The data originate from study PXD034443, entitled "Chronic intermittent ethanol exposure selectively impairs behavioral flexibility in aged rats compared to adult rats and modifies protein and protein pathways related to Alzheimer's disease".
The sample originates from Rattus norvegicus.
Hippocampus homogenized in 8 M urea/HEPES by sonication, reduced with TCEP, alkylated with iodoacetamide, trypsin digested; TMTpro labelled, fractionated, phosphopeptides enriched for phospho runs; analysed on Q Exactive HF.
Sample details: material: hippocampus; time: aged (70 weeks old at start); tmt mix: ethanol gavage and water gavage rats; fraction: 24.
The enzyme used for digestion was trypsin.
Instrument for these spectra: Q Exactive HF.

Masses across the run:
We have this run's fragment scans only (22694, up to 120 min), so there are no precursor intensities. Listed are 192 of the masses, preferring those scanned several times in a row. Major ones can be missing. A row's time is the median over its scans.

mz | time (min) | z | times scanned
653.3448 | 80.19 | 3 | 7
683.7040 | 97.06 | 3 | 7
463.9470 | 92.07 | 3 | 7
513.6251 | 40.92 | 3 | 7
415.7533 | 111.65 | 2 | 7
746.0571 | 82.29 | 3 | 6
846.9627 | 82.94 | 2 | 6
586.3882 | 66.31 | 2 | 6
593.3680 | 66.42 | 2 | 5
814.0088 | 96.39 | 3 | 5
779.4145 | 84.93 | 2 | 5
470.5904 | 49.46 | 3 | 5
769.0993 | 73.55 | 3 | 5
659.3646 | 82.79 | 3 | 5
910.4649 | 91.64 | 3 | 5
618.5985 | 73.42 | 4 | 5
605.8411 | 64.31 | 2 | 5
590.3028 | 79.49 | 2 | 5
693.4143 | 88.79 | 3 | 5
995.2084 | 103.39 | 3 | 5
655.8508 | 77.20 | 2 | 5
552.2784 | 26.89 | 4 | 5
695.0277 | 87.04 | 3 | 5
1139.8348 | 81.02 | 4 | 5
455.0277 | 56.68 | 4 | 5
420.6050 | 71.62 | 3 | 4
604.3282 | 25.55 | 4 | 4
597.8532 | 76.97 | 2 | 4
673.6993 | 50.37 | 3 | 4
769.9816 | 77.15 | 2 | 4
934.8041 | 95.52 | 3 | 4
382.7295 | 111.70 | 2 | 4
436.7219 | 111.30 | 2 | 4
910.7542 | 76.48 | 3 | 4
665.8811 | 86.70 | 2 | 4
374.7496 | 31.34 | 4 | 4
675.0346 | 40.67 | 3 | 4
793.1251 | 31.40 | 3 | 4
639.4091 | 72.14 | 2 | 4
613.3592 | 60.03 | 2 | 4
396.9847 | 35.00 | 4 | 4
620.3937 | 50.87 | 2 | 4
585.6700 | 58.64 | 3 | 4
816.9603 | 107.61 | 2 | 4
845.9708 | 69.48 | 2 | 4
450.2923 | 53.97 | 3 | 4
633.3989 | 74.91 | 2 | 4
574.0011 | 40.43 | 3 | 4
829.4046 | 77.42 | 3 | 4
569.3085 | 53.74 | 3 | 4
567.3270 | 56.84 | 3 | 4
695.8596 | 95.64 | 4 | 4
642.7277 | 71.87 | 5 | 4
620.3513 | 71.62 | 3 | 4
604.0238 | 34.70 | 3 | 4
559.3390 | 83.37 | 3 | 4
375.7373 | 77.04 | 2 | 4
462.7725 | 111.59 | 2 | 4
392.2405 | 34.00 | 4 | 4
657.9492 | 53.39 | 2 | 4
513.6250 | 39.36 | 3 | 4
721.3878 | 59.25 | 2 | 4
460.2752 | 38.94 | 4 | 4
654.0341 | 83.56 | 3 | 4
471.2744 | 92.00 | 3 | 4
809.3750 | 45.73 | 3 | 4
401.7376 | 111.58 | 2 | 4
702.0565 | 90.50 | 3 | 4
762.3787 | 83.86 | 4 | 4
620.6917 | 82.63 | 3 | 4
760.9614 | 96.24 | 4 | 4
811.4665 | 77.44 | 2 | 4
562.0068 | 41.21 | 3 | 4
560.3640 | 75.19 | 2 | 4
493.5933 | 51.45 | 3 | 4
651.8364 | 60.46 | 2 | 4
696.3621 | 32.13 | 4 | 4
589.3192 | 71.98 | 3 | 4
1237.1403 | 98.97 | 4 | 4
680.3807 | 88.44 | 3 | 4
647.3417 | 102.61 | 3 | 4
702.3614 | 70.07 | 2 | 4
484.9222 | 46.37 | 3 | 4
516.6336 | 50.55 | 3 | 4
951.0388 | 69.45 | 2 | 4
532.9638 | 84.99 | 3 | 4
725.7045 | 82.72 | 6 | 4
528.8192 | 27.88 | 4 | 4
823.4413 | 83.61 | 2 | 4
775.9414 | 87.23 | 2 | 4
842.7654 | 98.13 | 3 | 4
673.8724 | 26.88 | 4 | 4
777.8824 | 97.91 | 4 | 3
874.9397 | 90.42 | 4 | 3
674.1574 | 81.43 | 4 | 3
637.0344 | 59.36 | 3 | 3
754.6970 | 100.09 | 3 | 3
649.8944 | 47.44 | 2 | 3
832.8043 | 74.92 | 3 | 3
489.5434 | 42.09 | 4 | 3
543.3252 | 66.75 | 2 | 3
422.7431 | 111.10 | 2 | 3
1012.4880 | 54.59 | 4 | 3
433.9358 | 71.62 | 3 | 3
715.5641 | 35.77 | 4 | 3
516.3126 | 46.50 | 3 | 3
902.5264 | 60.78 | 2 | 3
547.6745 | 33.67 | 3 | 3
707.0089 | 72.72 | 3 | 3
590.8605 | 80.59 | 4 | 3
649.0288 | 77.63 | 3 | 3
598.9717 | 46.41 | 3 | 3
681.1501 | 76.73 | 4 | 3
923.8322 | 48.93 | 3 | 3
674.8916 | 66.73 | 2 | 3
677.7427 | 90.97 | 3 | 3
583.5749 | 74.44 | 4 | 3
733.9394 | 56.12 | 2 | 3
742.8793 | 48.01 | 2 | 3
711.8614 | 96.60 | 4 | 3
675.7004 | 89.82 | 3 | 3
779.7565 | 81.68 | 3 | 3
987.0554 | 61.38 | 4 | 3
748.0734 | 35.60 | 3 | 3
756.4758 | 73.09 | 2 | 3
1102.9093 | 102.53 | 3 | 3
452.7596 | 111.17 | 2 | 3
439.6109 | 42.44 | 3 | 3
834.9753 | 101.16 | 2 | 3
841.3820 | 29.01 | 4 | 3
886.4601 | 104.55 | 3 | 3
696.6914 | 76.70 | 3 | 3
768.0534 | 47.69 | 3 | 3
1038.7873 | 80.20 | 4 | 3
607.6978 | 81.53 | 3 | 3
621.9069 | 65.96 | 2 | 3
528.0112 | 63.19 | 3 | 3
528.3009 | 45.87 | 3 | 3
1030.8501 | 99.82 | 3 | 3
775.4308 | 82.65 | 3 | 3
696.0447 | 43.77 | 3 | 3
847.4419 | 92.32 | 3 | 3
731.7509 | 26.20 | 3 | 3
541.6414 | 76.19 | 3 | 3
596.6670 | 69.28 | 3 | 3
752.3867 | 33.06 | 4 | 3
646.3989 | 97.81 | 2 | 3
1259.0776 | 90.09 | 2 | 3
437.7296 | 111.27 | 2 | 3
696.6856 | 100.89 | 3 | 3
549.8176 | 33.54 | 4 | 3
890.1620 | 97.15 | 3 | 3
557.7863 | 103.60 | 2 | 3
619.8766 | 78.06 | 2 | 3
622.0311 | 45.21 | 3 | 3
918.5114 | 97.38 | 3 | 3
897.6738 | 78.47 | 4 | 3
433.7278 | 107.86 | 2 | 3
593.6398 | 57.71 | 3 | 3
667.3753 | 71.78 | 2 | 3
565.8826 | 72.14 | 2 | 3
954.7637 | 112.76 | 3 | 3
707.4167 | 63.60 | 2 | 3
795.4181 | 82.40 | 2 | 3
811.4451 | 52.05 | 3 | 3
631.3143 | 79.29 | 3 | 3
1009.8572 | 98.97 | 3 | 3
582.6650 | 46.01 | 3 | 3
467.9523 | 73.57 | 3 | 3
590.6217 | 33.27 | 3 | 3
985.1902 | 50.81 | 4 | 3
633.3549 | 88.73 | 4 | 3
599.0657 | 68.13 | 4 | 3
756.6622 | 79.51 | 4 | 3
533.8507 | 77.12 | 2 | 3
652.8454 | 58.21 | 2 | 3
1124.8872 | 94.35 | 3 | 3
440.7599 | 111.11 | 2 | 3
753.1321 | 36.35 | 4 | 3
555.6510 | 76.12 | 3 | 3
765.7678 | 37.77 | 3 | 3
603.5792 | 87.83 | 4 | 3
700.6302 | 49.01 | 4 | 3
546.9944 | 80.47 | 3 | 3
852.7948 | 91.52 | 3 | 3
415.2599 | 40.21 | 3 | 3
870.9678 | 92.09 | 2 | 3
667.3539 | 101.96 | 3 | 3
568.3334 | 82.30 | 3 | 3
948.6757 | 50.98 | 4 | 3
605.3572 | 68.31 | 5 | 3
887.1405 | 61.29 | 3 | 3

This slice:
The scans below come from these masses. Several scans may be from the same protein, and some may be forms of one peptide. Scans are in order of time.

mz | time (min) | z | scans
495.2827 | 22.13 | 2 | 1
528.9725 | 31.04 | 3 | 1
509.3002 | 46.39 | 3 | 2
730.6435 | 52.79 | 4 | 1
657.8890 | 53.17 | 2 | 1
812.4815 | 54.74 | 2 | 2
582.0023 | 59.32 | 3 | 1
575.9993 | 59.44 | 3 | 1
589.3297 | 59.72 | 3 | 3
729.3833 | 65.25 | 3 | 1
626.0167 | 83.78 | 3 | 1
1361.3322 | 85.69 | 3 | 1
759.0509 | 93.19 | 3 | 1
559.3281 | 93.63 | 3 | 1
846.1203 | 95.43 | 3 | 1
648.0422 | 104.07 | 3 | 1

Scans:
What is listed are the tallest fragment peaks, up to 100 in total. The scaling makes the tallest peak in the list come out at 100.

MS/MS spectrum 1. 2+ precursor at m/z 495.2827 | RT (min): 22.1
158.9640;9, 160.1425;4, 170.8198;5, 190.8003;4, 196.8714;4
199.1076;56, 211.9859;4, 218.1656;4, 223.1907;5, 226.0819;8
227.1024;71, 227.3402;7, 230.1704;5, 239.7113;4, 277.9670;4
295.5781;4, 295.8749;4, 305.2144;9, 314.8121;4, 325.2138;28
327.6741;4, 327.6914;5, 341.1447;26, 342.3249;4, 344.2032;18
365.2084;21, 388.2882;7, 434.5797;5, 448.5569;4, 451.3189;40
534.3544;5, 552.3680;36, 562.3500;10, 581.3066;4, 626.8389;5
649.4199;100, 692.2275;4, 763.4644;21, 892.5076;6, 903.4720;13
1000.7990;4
Top hit: none found

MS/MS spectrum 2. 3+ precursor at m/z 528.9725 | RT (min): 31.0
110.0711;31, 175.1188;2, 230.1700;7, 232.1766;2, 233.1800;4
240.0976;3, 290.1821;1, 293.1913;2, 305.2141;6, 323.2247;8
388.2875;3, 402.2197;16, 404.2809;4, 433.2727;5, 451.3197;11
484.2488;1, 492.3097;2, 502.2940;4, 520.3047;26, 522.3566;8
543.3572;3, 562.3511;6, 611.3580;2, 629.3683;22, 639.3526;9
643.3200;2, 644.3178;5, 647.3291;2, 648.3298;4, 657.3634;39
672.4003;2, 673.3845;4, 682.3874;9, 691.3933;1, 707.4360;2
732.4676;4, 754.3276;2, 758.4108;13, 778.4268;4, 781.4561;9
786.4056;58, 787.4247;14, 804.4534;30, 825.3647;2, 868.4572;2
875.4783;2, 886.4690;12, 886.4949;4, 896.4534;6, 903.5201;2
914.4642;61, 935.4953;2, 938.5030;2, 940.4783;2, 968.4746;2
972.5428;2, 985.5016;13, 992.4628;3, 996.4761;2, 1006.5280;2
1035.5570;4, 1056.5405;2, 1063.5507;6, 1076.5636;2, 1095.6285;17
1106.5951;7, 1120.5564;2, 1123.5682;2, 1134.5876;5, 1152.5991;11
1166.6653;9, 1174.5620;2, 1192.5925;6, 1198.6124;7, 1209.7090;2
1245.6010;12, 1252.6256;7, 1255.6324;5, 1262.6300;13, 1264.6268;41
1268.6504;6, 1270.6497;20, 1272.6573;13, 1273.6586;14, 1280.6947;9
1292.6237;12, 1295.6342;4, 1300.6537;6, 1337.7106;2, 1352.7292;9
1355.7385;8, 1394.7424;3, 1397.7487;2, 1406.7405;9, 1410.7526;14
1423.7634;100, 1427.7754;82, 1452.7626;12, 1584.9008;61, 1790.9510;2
Top hit: (tmtpro)-VREDVC(cam)AK(tmtpro) (prob. 90%)
From: phosphatidylinositol-3,5-bisphosphate 3-phosphatase (Mtmr1, A0A8I5Y1D5)
Fragment assignments:
305.2141  whole tag
404.2809  b1
451.3197  y1
522.3566  y2
543.3572  b2-NH3
672.4003  b3-NH3
682.3874  y3
781.4561  y4
787.4247  b4-NH3
804.4534  b4
886.4949  b5-NH3
903.5201  b5
1035.5570  a6
1063.5507  b6
1106.5951  a7
1134.5876  b7
1584.9008  prec

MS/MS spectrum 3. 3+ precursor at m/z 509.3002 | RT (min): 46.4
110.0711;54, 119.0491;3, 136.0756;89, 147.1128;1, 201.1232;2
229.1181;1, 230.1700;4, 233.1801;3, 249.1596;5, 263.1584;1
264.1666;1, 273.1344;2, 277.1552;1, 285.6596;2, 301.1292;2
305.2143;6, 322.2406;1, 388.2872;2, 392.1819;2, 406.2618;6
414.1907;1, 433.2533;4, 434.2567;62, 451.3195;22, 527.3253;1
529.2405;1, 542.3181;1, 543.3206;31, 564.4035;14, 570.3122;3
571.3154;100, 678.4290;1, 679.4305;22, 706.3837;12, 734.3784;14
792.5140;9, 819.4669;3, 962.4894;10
Top hit: (tmtpro)-EHYIDLK(tmtpro) (prob. 99%)
From: Nucleoside diphosphate kinase A (Nme1, Q05982)
Fragment assignments:
110.0711  H immonium
136.0756  Y immonium
201.1232  internal ID-CO
229.1181  internal ID
273.1344  internal HY-CO
277.1552  b2-H2O²⁺
301.1292  internal HY
305.2143  whole tag
392.1819  internal YID
406.2618  a1
434.2567  b1
451.3195  y1
529.2405  internal HYID
543.3206  a2
564.4035  y2
571.3154  b2
679.4305  y3
706.3837  a3
734.3784  b3
792.5140  y4
962.4894  b5

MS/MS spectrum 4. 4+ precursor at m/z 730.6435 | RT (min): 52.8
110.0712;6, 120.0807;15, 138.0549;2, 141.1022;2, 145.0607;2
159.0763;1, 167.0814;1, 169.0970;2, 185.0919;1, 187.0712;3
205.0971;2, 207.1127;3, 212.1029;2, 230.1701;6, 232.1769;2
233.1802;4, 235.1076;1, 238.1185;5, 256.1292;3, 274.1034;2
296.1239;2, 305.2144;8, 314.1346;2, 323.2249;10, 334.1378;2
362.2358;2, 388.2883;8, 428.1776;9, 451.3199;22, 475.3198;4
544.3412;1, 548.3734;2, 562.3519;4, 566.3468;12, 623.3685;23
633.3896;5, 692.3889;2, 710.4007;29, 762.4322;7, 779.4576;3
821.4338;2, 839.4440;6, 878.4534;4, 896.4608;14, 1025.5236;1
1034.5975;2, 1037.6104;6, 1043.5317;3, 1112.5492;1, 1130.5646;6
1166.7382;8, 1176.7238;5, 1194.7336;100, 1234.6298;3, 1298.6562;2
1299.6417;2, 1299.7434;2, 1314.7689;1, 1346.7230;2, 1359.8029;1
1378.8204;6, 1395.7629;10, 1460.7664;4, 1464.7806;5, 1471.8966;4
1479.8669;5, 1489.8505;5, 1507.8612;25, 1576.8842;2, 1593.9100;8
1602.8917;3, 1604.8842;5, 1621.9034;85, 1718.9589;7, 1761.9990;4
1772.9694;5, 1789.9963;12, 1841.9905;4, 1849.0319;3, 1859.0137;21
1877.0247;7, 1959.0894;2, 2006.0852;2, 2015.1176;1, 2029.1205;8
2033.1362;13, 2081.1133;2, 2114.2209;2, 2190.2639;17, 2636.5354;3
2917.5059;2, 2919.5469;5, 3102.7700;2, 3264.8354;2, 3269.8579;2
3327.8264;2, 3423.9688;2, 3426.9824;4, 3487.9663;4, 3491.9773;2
Top hit: (tmtpro)-GISAEK(tmtpro)PSENPASFGESGDK(tmtpro) (prob. 99%)
From: Synergin gamma (Synrg, Q9JKC9)
Fragment assignments:
120.0807  F immonium
141.1022  internal PA-CO
145.0607  internal SG
159.0763  internal SA
167.0814  internal PS-H2O
169.0970  internal PA
185.0919  internal PS
187.0712  internal GE
205.0971  internal FG
207.1127  internal SF-CO
212.1029  internal NP
235.1076  internal SF
238.1185  internal PAS-H2O
256.1292  internal PAS
274.1034  internal GES
296.1239  internal PSE-H2O
305.2144  whole tag
314.1346  internal PSE
334.1378  internal FGE
362.2358  b1
428.1776  internal PSEN
451.3199  y1
475.3198  b2
544.3412  b3-H2O
562.3519  b3
566.3468  y2
623.3685  y3
633.3896  b4
692.3889  y4-H2O
710.4007  y4
762.4322  b5
821.4338  y5-H2O
839.4440  y5
878.4534  y6-H2O
896.4608  y6
1025.5236  y7-H2O
1043.5317  y7
1112.5492  y8-H2O
1130.5646  y8
1166.7382  a6
1176.7238  b6-H2O
1194.7336  b6
1298.6562  y10
1378.8204  b8
1479.8669  a9
1489.8505  b9-H2O
1507.8612  b9
1593.9100  a10
1604.8842  b10-NH3
1621.9034  b10
1718.9589  b11
1761.9990  a12
1772.9694  b12-NH3
1789.9963  b12
1849.0319  a13
1859.0137  b13-H2O
1877.0247  b13
2006.0852  b14-H2O
2081.1133  b15
2919.5469  prec

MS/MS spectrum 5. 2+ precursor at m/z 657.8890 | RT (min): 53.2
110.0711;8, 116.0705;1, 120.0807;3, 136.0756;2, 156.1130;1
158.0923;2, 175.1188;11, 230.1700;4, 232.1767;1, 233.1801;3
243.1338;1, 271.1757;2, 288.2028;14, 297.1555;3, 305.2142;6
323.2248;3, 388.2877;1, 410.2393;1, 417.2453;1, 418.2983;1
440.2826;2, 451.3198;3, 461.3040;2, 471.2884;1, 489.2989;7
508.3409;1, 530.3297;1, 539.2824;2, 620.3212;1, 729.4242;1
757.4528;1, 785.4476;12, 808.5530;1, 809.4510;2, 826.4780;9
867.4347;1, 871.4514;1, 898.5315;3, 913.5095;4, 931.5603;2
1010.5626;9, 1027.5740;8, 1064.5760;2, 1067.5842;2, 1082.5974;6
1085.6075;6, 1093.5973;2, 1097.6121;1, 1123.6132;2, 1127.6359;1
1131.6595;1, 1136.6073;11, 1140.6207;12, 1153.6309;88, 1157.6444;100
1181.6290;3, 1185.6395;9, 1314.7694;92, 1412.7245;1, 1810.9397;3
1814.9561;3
Top hit: (tmtpro)-PSPAQLELR (prob. 99%)
From: Pyridoxal kinase (Pdxk, O35331)
Fragment assignments:
158.0923  y1-NH3
175.1188  y1
271.1757  y2-NH3
288.2028  y2
305.2142  whole tag
417.2453  y3
461.3040  a2
471.2884  b2-H2O
489.2989  b2
530.3297  y4
729.4242  y6
757.4528  a5
785.4476  b5
809.4510  y7-NH3
826.4780  y7
898.5315  b6
913.5095  y8
1027.5740  b7
1314.7694  prec

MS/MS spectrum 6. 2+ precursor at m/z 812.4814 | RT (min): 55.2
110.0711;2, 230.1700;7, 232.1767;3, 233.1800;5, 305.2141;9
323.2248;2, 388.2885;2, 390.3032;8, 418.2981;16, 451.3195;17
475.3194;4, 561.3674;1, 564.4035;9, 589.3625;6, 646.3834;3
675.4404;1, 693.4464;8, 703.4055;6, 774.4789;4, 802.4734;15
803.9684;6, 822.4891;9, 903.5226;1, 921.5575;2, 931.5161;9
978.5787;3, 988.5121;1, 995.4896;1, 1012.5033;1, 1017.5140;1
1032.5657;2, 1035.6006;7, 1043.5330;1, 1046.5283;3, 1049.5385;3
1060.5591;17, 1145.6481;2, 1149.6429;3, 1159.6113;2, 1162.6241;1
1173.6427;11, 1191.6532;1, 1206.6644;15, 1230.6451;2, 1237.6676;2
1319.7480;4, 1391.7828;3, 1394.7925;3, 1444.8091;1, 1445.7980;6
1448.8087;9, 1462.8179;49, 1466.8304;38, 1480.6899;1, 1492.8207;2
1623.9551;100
Top hit: (tmtpro)-IGNGGVEEIK(tmtpro) (prob. 99%)
From: non-specific serine/threonine protein kinase (Stk38l, A0ABK0LVI7)
Fragment assignments:
305.2141  whole tag
390.3032  a1
418.2981  b1
451.3195  y1
475.3194  b2
561.3674  a3
564.4035  y2
589.3625  b3
646.3834  b4
675.4404  y3-H2O
693.4464  y3
703.4055  b5
774.4789  a6
802.4734  b6
803.9684  prec-NH3²⁺
822.4891  y4
903.5226  a7
921.5575  y5
931.5161  b7
978.5787  y6
1032.5657  a8
1035.6006  y7
1043.5330  b8-NH3
1060.5591  b8
1145.6481  a9
1149.6429  y8
1173.6427  b9
1206.6644  y9
1623.9551  prec

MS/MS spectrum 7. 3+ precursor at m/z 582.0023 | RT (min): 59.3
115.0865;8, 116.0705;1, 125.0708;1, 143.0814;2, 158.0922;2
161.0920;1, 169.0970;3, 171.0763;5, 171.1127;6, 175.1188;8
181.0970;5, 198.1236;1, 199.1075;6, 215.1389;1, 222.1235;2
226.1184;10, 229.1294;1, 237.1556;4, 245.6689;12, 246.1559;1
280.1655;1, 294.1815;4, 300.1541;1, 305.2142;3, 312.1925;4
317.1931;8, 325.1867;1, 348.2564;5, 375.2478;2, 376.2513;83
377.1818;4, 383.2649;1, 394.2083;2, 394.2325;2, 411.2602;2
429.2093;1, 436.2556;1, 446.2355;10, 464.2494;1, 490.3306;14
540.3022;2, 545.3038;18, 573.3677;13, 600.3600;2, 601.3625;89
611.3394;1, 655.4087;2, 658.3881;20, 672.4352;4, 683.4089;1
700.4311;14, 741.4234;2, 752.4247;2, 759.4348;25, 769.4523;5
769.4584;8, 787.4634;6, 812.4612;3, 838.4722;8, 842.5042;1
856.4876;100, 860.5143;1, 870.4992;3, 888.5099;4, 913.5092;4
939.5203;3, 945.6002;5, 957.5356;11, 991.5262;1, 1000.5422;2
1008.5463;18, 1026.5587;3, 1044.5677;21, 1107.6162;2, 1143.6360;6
Top hit: (tmtpro)-APQVSTPTLVEAAR (prob. 99%)
From: Albumin (Alb, P02770)
Fragment assignments:
115.0865  internal AA-CO
143.0814  internal AA
158.0922  y1-NH3
171.1127  internal TP-CO
175.1188  y1
181.0970  internal TP-H2O
198.1236  internal PQ-CO
199.1075  internal TP
215.1389  internal TL
226.1184  internal PQ
229.1294  y2-NH3
246.1559  y2
294.1815  internal PTL-H2O
300.1541  internal TPT
305.2142  whole tag
312.1925  internal PTL
317.1931  y3
325.1867  internal PQV
348.2564  a1
376.2513  b1
411.2602  internal PTLV
429.2093  y4-NH3
446.2355  y4
540.3022  internal PTLVE
545.3038  y5
573.3677  a3
601.3625  b3
611.3394  internal PTLVEA
658.3881  y6
672.4352  a4
683.4089  b4-NH3
700.4311  b4
741.4234  y7-H2O
759.4348  y7
769.4523  b5-H2O
787.4634  b5
838.4722  y8-H2O
856.4876  y8
860.5143  a6
870.4992  b6-H2O
888.5099  b6
939.5203  y9-H2O
957.5356  y9
1026.5587  y10-H2O
1044.5677  y10
1143.6360  y11

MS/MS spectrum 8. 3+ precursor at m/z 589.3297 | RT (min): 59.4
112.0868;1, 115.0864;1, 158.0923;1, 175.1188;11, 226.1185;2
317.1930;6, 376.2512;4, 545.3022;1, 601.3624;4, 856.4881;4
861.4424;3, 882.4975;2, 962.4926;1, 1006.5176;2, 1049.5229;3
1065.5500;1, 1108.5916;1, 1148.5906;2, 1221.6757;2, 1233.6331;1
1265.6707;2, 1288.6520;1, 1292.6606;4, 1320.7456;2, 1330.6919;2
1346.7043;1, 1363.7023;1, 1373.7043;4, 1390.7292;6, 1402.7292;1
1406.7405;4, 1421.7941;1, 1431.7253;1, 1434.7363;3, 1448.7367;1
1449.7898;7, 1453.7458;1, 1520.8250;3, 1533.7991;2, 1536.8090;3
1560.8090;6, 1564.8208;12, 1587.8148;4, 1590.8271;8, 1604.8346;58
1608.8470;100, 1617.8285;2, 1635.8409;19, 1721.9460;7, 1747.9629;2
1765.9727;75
Top hit: unknown

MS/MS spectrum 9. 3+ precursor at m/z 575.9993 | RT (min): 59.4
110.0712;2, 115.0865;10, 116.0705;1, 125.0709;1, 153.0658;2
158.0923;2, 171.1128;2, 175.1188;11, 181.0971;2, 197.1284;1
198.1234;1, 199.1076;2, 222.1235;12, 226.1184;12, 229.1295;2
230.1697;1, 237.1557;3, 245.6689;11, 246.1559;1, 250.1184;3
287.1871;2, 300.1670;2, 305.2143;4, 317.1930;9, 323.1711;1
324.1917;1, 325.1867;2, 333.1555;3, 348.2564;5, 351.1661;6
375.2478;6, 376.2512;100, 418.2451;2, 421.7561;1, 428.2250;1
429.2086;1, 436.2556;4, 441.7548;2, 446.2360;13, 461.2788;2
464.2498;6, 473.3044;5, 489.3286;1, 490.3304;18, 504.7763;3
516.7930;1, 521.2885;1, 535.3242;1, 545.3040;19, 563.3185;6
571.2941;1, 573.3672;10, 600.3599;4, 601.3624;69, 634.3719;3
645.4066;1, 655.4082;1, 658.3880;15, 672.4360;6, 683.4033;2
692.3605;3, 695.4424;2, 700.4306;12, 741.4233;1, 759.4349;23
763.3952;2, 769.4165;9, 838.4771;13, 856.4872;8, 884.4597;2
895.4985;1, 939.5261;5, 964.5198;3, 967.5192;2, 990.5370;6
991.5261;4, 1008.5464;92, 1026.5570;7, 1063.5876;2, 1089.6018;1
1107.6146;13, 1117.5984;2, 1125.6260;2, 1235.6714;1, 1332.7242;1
Relative to scan 7, this peptide measures about 18.01 Da lighter. The peaks in common include scan 7's y1, y2, y3, y4, y5, y6, y7 and y8. Shifted by that mass: that scan's y9 to 939.5261, y10 to 1026.5570, y11 to 1125.6260.
Top hit: (tmtpro)-APQVST(-h2o)PTLVEAAR (prob. 75%) / (tmtpro)-APQVS(-h2o)TPTLVEAAR (prob. 10%)
From: Albumin (Alb, P02770)
Fragment assignments under the best match:
158.0923  y1-NH3
171.1128  internal PT-CO
175.1188  y1
181.0971  internal T(-h2o)P
198.1234  internal PQ-CO
199.1076  internal PT
226.1184  internal PQ
229.1295  y2-NH3
246.1559  y2
300.1670  y3-NH3
305.2143  whole tag
317.1930  y3
325.1867  internal PQV
348.2564  a1
376.2512  b1
428.2250  y4-H2O
429.2086  y4-NH3
446.2360  y4
473.3044  b2
504.7763  y10-H2O²⁺
545.3040  y5
563.3185  y11²⁺
573.3672  a3
601.3624  b3
658.3880  y6
672.4360  a4
683.4033  b4-NH3
700.4306  b4
741.4233  y7-H2O
759.4349  y7
838.4771  y8-H2O
856.4872  y8
939.5261  y9
1008.5464  y10-H2O
1026.5570  y10
1107.6146  y11-H2O
1125.6260  y11
1235.6714  y12-H2O
1332.7242  y13-H2O

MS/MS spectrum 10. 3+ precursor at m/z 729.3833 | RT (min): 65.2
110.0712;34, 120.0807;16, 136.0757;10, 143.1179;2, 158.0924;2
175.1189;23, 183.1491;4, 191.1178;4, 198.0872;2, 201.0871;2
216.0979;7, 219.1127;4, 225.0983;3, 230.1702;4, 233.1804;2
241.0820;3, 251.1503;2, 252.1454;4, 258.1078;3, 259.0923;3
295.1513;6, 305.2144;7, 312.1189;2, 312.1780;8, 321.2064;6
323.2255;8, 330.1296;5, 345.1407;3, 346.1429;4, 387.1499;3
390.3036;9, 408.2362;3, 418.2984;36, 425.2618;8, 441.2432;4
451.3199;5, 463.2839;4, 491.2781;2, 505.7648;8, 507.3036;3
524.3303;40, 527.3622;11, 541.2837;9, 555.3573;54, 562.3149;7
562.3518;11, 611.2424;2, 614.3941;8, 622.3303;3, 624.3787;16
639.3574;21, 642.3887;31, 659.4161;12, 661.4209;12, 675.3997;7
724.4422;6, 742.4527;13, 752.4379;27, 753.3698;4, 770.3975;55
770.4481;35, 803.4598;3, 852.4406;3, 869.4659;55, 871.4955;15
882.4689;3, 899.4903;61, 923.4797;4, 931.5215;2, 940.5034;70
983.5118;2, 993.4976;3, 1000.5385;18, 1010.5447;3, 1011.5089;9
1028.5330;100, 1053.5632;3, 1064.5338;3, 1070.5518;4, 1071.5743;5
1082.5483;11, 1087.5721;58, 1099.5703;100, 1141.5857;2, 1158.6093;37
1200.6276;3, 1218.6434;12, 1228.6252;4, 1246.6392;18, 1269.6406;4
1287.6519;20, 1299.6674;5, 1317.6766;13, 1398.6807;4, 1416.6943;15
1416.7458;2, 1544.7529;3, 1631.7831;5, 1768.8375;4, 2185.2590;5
Top hit: (tmtpro)-IHSQEEAFAVMDVLHR (prob. 99%)
From: Pyridoxal kinase (Pdxk, O35331)
Fragment assignments:
110.0712  H immonium
120.0807  F immonium
158.0924  y1-NH3
175.1189  y1
191.1178  internal AF-CO
198.0872  internal SQ-H2O
201.0871  internal EA
216.0979  internal SQ
219.1127  internal AF
225.0983  internal HS
241.0820  internal EE-H2O
251.1503  internal LH
258.1078  internal QE
259.0923  internal EE
295.1513  y2-NH3
305.2144  whole tag
312.1189  internal EEA-H2O
312.1780  y2
330.1296  internal EEA
345.1407  internal SQE
346.1429  internal VMD
387.1499  internal QEE
390.3036  a1
408.2362  y3-NH3
418.2984  b1
425.2618  y3
441.2432  b5-H2O²⁺
505.7648  b6-H2O²⁺
507.3036  y4-NH3
524.3303  y4
527.3622  a2
541.2837  b7-H2O²⁺
555.3573  b2
614.3941  a3
622.3303  y5-NH3
624.3787  b3-H2O
639.3574  y5
642.3887  b3
742.4527  a4
752.4379  b4-H2O
753.3698  y6-NH3
770.3975  y6
770.4481  b4
852.4406  y7-NH3
869.4659  y7
871.4955  a5
882.4689  b5-NH3
899.4903  b5
923.4797  y8-NH3
940.5034  y8
1000.5385  a6
1011.5089  b6-NH3
1028.5330  b6
1070.5518  y9-NH3
1071.5743  a7
1082.5483  b7-NH3
1087.5721  y9
1099.5703  b7
1141.5857  y10-NH3
1158.6093  y10
1218.6434  a8
1228.6252  b8-H2O
1246.6392  b8
1269.6406  y11-H2O
1287.6519  y11
1299.6674  b9-H2O
1317.6766  b9
1398.6807  y12-H2O
1416.6943  y12
1416.7458  b10
1544.7529  y13
1631.7831  y14
1768.8375  y15

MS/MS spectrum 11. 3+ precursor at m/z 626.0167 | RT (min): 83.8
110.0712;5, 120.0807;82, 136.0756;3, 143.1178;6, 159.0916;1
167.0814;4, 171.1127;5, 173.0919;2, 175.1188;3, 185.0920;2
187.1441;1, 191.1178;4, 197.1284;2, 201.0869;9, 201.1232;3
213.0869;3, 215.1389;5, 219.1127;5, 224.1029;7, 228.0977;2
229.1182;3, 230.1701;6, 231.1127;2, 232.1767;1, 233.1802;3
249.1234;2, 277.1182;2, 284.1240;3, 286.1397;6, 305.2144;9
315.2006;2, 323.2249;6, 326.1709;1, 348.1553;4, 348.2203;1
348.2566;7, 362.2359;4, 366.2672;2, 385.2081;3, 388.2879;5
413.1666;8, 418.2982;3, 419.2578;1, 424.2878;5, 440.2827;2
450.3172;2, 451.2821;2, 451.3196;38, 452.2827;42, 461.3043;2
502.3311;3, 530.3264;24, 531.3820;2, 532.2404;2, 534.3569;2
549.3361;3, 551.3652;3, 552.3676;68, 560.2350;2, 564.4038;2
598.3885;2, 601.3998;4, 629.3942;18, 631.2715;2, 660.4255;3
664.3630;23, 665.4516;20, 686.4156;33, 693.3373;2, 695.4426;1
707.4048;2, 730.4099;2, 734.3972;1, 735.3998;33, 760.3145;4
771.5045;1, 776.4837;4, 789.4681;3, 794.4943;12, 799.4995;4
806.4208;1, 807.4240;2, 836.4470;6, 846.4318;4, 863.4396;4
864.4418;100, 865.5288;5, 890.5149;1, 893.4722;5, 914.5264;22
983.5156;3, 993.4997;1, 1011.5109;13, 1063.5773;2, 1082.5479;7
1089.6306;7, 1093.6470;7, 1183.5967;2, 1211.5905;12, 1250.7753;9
Top hit: (tmtpro)-FPN(deam)AEFAEITK(tmtpro) (prob. 99%)
From: Albumin (Alb, P02770)
Fragment assignments:
120.0807  F immonium
173.0919  internal AE-CO
185.0920  internal PN(deam)-CO
187.1441  internal IT-CO
191.1178  internal FA-CO
197.1284  internal IT-H2O
201.0869  internal AE
213.0869  internal PN(deam)
215.1389  internal IT
219.1127  internal FA
249.1234  internal EF-CO
277.1182  internal EF
284.1240  internal PN(deam)A
305.2144  whole tag
348.1553  internal AEF
413.1666  internal PN(deam)AE
424.2878  a1
451.3196  y1
452.2827  b1
534.3569  y2-H2O
549.3361  b2
552.3676  y2
560.2350  internal PN(deam)AEF
631.2715  internal PN(deam)AEFA
664.3630  b3
665.4516  y3
707.4048  a4
735.3998  b4
776.4837  y4-H2O
794.4943  y4
836.4470  a5
846.4318  b5-H2O
864.4418  b5
865.5288  y5
983.5156  a6
993.4997  b6-H2O
1011.5109  b6
1082.5479  b7
1183.5967  a8
1211.5905  b8

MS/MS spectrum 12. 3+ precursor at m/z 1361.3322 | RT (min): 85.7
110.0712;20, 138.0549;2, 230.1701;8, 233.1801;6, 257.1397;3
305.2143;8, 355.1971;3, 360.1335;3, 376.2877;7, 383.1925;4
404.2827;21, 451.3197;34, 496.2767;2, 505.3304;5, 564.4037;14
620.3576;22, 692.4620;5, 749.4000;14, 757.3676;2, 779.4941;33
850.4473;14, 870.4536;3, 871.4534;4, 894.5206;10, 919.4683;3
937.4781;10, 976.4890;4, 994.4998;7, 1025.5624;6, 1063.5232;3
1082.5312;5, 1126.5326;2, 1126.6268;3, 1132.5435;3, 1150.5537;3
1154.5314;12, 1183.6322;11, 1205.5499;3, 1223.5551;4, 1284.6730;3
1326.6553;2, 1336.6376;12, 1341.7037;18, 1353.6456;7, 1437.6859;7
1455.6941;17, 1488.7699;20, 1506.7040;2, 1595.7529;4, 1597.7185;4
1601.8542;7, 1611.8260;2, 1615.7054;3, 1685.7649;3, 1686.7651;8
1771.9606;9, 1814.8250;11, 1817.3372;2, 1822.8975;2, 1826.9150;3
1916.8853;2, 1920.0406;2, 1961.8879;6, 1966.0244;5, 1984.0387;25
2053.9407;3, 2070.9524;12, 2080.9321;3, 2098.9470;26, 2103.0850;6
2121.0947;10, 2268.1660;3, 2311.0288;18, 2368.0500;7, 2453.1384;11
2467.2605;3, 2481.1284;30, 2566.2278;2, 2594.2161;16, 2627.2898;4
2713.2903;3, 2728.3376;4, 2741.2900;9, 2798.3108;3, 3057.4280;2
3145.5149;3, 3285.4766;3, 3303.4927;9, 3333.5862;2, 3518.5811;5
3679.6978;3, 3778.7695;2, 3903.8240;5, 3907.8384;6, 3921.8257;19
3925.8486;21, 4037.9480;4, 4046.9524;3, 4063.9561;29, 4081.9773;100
Top hit: (tmtpro)-VTDETSGC(cam)SLTC(cam)AQFHPDGLIFGTGTMDSQIK(tmtpro) (prob. 99%)
From: Pre-mRNA-processing factor 19 (Prpf19, Q9JMJ4)
Fragment assignments:
110.0712  H immonium
305.2143  whole tag
360.1335  internal C(cam)AQ
376.2877  a1
383.1925  internal PDGL
404.2827  b1
451.3197  y1
496.2767  internal PDGLI
505.3304  b2
564.4037  y2
620.3576  b3
692.4620  y3
749.4000  b4
779.4941  y4
850.4473  b5
894.5206  y5
919.4683  b6-H2O
937.4781  b6
976.4890  b7-H2O
994.4998  b7
1025.5624  y6
1126.5326  a8
1154.5314  b8
1183.6322  y8
1223.5551  b9-H2O
1284.6730  y9
1336.6376  b10-H2O
1341.7037  y10
1437.6859  b11-H2O
1455.6941  b11
1488.7699  y11
1597.7185  b12-H2O
1601.8542  y12
1686.7651  b13
1771.9606  y14
1814.8250  b14
1961.8879  b15
1966.0244  y16-H2O
1984.0387  y16
2070.9524  a16
2080.9321  b16-H2O
2098.9470  b16
2103.0850  y17-H2O
2121.0947  y17
2268.1660  y18
2311.0288  b18
2368.0500  b19
2453.1384  a20
2467.2605  y20
2481.1284  b20
2566.2278  a21
2594.2161  b21
2627.2898  y21
2713.2903  a22
2728.3376  y22
2741.2900  b22
2798.3108  b23
3057.4280  b26
3145.5149  y26
3285.4766  b28-H2O
3303.4927  b28
3333.5862  y28
3518.5811  b30
4081.9773  prec

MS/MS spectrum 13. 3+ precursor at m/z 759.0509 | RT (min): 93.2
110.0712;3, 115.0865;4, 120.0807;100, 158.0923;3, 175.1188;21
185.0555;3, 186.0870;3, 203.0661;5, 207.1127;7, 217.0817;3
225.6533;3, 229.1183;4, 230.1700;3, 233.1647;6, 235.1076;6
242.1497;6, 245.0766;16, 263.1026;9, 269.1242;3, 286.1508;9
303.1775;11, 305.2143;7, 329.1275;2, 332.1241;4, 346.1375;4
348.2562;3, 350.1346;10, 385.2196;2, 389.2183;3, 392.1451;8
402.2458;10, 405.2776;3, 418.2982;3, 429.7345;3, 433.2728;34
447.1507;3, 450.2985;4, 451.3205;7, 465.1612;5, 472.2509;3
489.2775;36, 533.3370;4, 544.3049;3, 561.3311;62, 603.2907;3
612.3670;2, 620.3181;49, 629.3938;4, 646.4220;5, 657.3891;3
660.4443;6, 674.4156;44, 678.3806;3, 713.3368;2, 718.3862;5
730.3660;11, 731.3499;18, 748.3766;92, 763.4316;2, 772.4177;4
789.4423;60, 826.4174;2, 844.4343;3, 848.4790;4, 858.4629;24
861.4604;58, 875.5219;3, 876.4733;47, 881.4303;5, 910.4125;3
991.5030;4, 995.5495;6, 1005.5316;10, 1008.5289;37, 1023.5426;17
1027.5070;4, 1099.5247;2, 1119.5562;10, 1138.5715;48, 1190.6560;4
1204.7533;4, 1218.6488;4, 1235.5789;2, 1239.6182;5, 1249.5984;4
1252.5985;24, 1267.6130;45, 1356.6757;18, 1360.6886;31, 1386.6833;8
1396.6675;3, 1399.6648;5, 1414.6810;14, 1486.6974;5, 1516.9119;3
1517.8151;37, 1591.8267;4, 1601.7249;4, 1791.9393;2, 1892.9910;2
Top hit: (tmtpro)-QQLDSFDEFIQMSVQR (prob. 99%)
From: DNA-directed RNA polymerase subunit beta (Polr2b, A6JCV0)
Fragment assignments:
120.0807  F immonium
158.0923  y1-NH3
175.1188  y1
185.0555  internal DS-H2O
203.0661  internal DS
207.1127  internal SF-CO
217.0817  internal DE-CO
229.1183  internal LD
235.1076  internal SF
242.1497  internal QL
245.0766  internal DE
263.1026  internal FD
286.1508  y2-NH3
303.1775  y2
305.2143  whole tag
332.1241  internal DSF-H2O
350.1346  internal DSF
385.2196  y3-NH3
389.2183  internal FIQ
392.1451  internal FDE
402.2458  y3
405.2776  a1
433.2728  b1
465.1612  internal DSFD
472.2509  y4-NH3
489.2775  y4
533.3370  a2
544.3049  b2-NH3
561.3311  b2
603.2907  y5-NH3
620.3181  y5
646.4220  a3
657.3891  b3-NH3
674.4156  b3
730.3660  y6-H2O
731.3499  y6-NH3
748.3766  y6
772.4177  b4-NH3
789.4423  b4
844.4343  y7-NH3
848.4790  a5
858.4629  b5-H2O
861.4604  y7
876.4733  b5
991.5030  y8-NH3
995.5495  a6
1005.5316  b6-H2O
1008.5289  y8
1023.5426  b6
1119.5562  y9-H2O
1138.5715  b7
1235.5789  y10-NH3
1239.6182  a8
1249.5984  b8-H2O
1252.5985  y10
1267.6130  b8
1386.6833  a9
1396.6675  b9-H2O
1399.6648  y11
1414.6810  b9
1486.6974  y12
1601.7249  y13

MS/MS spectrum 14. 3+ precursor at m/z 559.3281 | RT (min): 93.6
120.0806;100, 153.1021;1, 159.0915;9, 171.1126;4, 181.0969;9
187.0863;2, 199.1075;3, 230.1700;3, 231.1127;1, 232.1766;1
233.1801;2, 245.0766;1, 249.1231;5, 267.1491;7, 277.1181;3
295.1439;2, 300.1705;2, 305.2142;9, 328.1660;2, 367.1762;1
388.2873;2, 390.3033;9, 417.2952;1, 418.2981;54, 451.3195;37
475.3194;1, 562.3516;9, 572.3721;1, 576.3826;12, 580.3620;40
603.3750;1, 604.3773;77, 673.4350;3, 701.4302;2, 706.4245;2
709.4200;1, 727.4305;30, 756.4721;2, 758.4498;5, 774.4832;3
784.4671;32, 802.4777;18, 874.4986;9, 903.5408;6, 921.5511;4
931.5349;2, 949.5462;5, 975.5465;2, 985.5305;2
Top hit: (tmtpro)-LWPTFFEK(tmtpro) (prob. 99%)
From: aldose reductase (rCG_27939, A6IEL9)
Fragment assignments:
120.0806  F immonium
159.0915  W immonium
171.1126  internal PT-CO
181.0969  internal PT-H2O
199.1075  internal PT
231.1127  internal TF-H2O
249.1231  internal TF
267.1491  internal FF-CO
277.1181  internal FE
295.1439  internal FF
305.2142  whole tag
390.3033  a1
418.2981  b1
451.3195  y1
562.3516  y2-H2O
576.3826  a2
580.3620  y2
604.3773  b2
673.4350  a3
701.4302  b3
709.4200  y3-H2O
727.4305  y3
774.4832  a4
784.4671  b4-H2O
802.4777  b4
874.4986  y4
921.5511  a5
931.5349  b5-H2O
949.5462  b5
975.5465  y5

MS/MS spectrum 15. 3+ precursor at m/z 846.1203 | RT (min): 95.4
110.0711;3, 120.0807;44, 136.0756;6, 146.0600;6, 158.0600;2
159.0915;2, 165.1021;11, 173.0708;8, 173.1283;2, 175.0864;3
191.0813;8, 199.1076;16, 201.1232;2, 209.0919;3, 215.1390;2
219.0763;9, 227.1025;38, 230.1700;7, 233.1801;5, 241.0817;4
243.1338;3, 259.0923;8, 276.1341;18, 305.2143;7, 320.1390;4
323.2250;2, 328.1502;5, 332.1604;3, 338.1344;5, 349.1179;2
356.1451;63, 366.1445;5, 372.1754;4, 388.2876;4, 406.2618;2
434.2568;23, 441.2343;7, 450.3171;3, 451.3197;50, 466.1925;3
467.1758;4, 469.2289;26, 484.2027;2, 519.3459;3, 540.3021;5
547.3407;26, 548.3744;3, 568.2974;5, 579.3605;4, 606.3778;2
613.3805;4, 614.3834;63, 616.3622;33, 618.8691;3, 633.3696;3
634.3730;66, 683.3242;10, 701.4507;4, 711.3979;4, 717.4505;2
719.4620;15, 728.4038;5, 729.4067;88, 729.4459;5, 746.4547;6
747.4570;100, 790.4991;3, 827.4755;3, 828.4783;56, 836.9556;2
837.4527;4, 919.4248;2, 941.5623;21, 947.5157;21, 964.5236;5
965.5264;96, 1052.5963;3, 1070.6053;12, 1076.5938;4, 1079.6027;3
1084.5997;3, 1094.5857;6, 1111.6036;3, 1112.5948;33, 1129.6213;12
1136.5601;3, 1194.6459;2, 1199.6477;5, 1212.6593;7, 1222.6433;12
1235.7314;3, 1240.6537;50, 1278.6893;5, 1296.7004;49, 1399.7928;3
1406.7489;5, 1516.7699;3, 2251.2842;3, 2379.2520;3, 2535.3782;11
Top hit: (tmtpro)-EISLW(diox)FQPEELVDYK(tmtpro) (prob. 90%)
From: Nucleoside diphosphate kinase A (Nme1, Q05982)
Fragment assignments:
120.0807  F immonium
136.0756  Y immonium
159.0915  W immonium
173.1283  internal IS-CO
199.1076  internal PE-CO
201.1232  internal IS
209.0919  internal PE-H2O
215.1390  internal EL-CO
227.1025  internal PE
241.0817  internal EE-H2O
243.1338  internal EL
259.0923  internal EE
276.1341  internal FQ
305.2143  whole tag
332.1604  internal LW(diox)
338.1344  internal PEE-H2O
356.1451  internal PEE
366.1445  internal W(diox)F
372.1754  internal EEL
406.2618  a1
434.2568  b1
451.3197  y1
469.2289  internal PEEL
484.2027  internal QPEE
519.3459  a2
547.3407  b2
568.2974  internal PEELV
606.3778  a3
614.3834  y2
616.3622  b3-H2O
634.3730  b3
683.3242  internal PEELVD
711.3979  y3-H2O
719.4620  a4
729.4067  y3
729.4459  b4-H2O
747.4570  b4
828.4783  y4
941.5623  y5
947.5157  b5-H2O
965.5264  b5
1052.5963  y6-H2O
1070.6053  y6
1084.5997  a6
1094.5857  b6-H2O
1112.5948  b6
1199.6477  y7
1212.6593  a7
1222.6433  b7-H2O
1240.6537  b7
1278.6893  y8-H2O
1296.7004  y8
1406.7489  y9-H2O

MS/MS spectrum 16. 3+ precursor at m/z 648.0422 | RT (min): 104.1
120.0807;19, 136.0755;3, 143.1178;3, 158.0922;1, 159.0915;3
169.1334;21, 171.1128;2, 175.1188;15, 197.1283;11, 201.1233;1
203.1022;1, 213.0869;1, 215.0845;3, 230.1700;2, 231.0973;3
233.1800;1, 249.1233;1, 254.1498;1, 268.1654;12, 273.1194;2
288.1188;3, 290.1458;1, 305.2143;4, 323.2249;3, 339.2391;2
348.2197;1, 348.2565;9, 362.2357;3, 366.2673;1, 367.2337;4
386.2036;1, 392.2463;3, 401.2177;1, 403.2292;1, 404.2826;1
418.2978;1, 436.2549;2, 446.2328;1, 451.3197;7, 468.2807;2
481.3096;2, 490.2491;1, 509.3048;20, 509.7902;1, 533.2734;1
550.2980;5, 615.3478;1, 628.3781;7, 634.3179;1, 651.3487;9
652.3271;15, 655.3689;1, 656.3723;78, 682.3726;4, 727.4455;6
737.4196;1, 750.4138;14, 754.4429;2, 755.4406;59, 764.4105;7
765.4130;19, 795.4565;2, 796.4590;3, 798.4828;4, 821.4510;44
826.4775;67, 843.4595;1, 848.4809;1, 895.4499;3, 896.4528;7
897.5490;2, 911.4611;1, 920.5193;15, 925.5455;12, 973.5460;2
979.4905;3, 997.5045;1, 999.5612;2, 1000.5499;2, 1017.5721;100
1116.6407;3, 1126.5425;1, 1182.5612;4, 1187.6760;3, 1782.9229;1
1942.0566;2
Top hit: (tmtpro)-GFFVAVPVAVTFLDR (prob. 99%)
From: Mitochondrial inner membrane protease subunit (Immp2l, A0ABK0L1N8)
Fragment assignments:
120.0807  F immonium
143.1178  internal VA-CO
158.0922  y1-NH3
169.1334  internal VP-CO
171.1128  internal VA
175.1188  y1
197.1283  internal VP
201.1233  internal VT
249.1233  internal TF
268.1654  internal AVP
273.1194  y2-NH3
290.1458  y2
305.2143  whole tag
362.2357  b1
367.2337  internal VAVP
386.2036  y3-NH3
403.2292  y3
468.2807  internal PVAVT
481.3096  a2
509.3048  b2
533.2734  y4-NH3
550.2980  y4
615.3478  internal PVAVTF
628.3781  a3
634.3179  y5-NH3
651.3487  y5
656.3723  b3
727.4455  a4
750.4138  y6
755.4406  b4
798.4828  a5
821.4510  y7
826.4775  b5
897.5490  a6
920.5193  y8
925.5455  b6
999.5612  y9-H2O
1000.5499  y9-NH3
1017.5721  y9
1116.6407  y10
1187.6760  y11

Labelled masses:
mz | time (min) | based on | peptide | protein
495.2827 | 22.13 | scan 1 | unassigned | -
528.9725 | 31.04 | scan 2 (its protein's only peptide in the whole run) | (tmtpro)-VREDVC(cam)AK(tmtpro) | Mtmr1 (rests on one peptide)
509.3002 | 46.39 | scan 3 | (tmtpro)-EHYIDLK(tmtpro) | Nme1
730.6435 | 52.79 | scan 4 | (tmtpro)-GISAEK(tmtpro)PSENPASFGESGDK(tmtpro) | Synrg
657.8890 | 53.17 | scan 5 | (tmtpro)-PSPAQLELR | Pdxk
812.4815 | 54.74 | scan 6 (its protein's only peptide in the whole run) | (tmtpro)-IGNGGVEEIK(tmtpro) | Stk38l (rests on one peptide)
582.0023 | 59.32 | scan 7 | (tmtpro)-APQVSTPTLVEAAR | Alb
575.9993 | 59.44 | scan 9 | (tmtpro)-APQVST(-h2o)PTLVEAAR (site uncertain) | Alb
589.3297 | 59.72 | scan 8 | unassigned | -
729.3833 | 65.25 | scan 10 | (tmtpro)-IHSQEEAFAVMDVLHR | Pdxk
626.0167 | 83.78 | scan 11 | (tmtpro)-FPN(deam)AEFAEITK(tmtpro) | Alb
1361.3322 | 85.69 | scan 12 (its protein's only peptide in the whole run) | (tmtpro)-VTDETSGC(cam)SLTC(cam)AQFHPDGLIFGTGTMDSQIK(tmtpro) | Prpf19 (rests on one peptide)
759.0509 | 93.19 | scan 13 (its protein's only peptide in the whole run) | (tmtpro)-QQLDSFDEFIQMSVQR | Polr2b (rests on one peptide)
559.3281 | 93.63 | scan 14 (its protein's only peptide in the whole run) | (tmtpro)-LWPTFFEK(tmtpro) | aldose reductase (A6IEL9) (rests on one peptide)
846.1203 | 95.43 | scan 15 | (tmtpro)-EISLW(diox)FQPEELVDYK(tmtpro) | Nme1
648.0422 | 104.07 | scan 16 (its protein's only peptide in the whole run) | (tmtpro)-GFFVAVPVAVTFLDR | Immp2l (rests on one peptide)

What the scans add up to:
- Scans 3 and 15: 2 peptides of Nucleoside diphosphate kinase A (Nme1, Q05982). These scans cover residues 50-56 and 129-143 of its 152 residues.
- Scans 5 and 10: 2 peptides of Pyridoxal kinase (Pdxk, O35331). These scans cover residues 162-177 and 284-292 of its 312 residues.
- Scans 7, 9 and 11: 2 peptides of Albumin (Alb, P02770). These scans cover residues 247-257 and 439-452 of its 608 residues.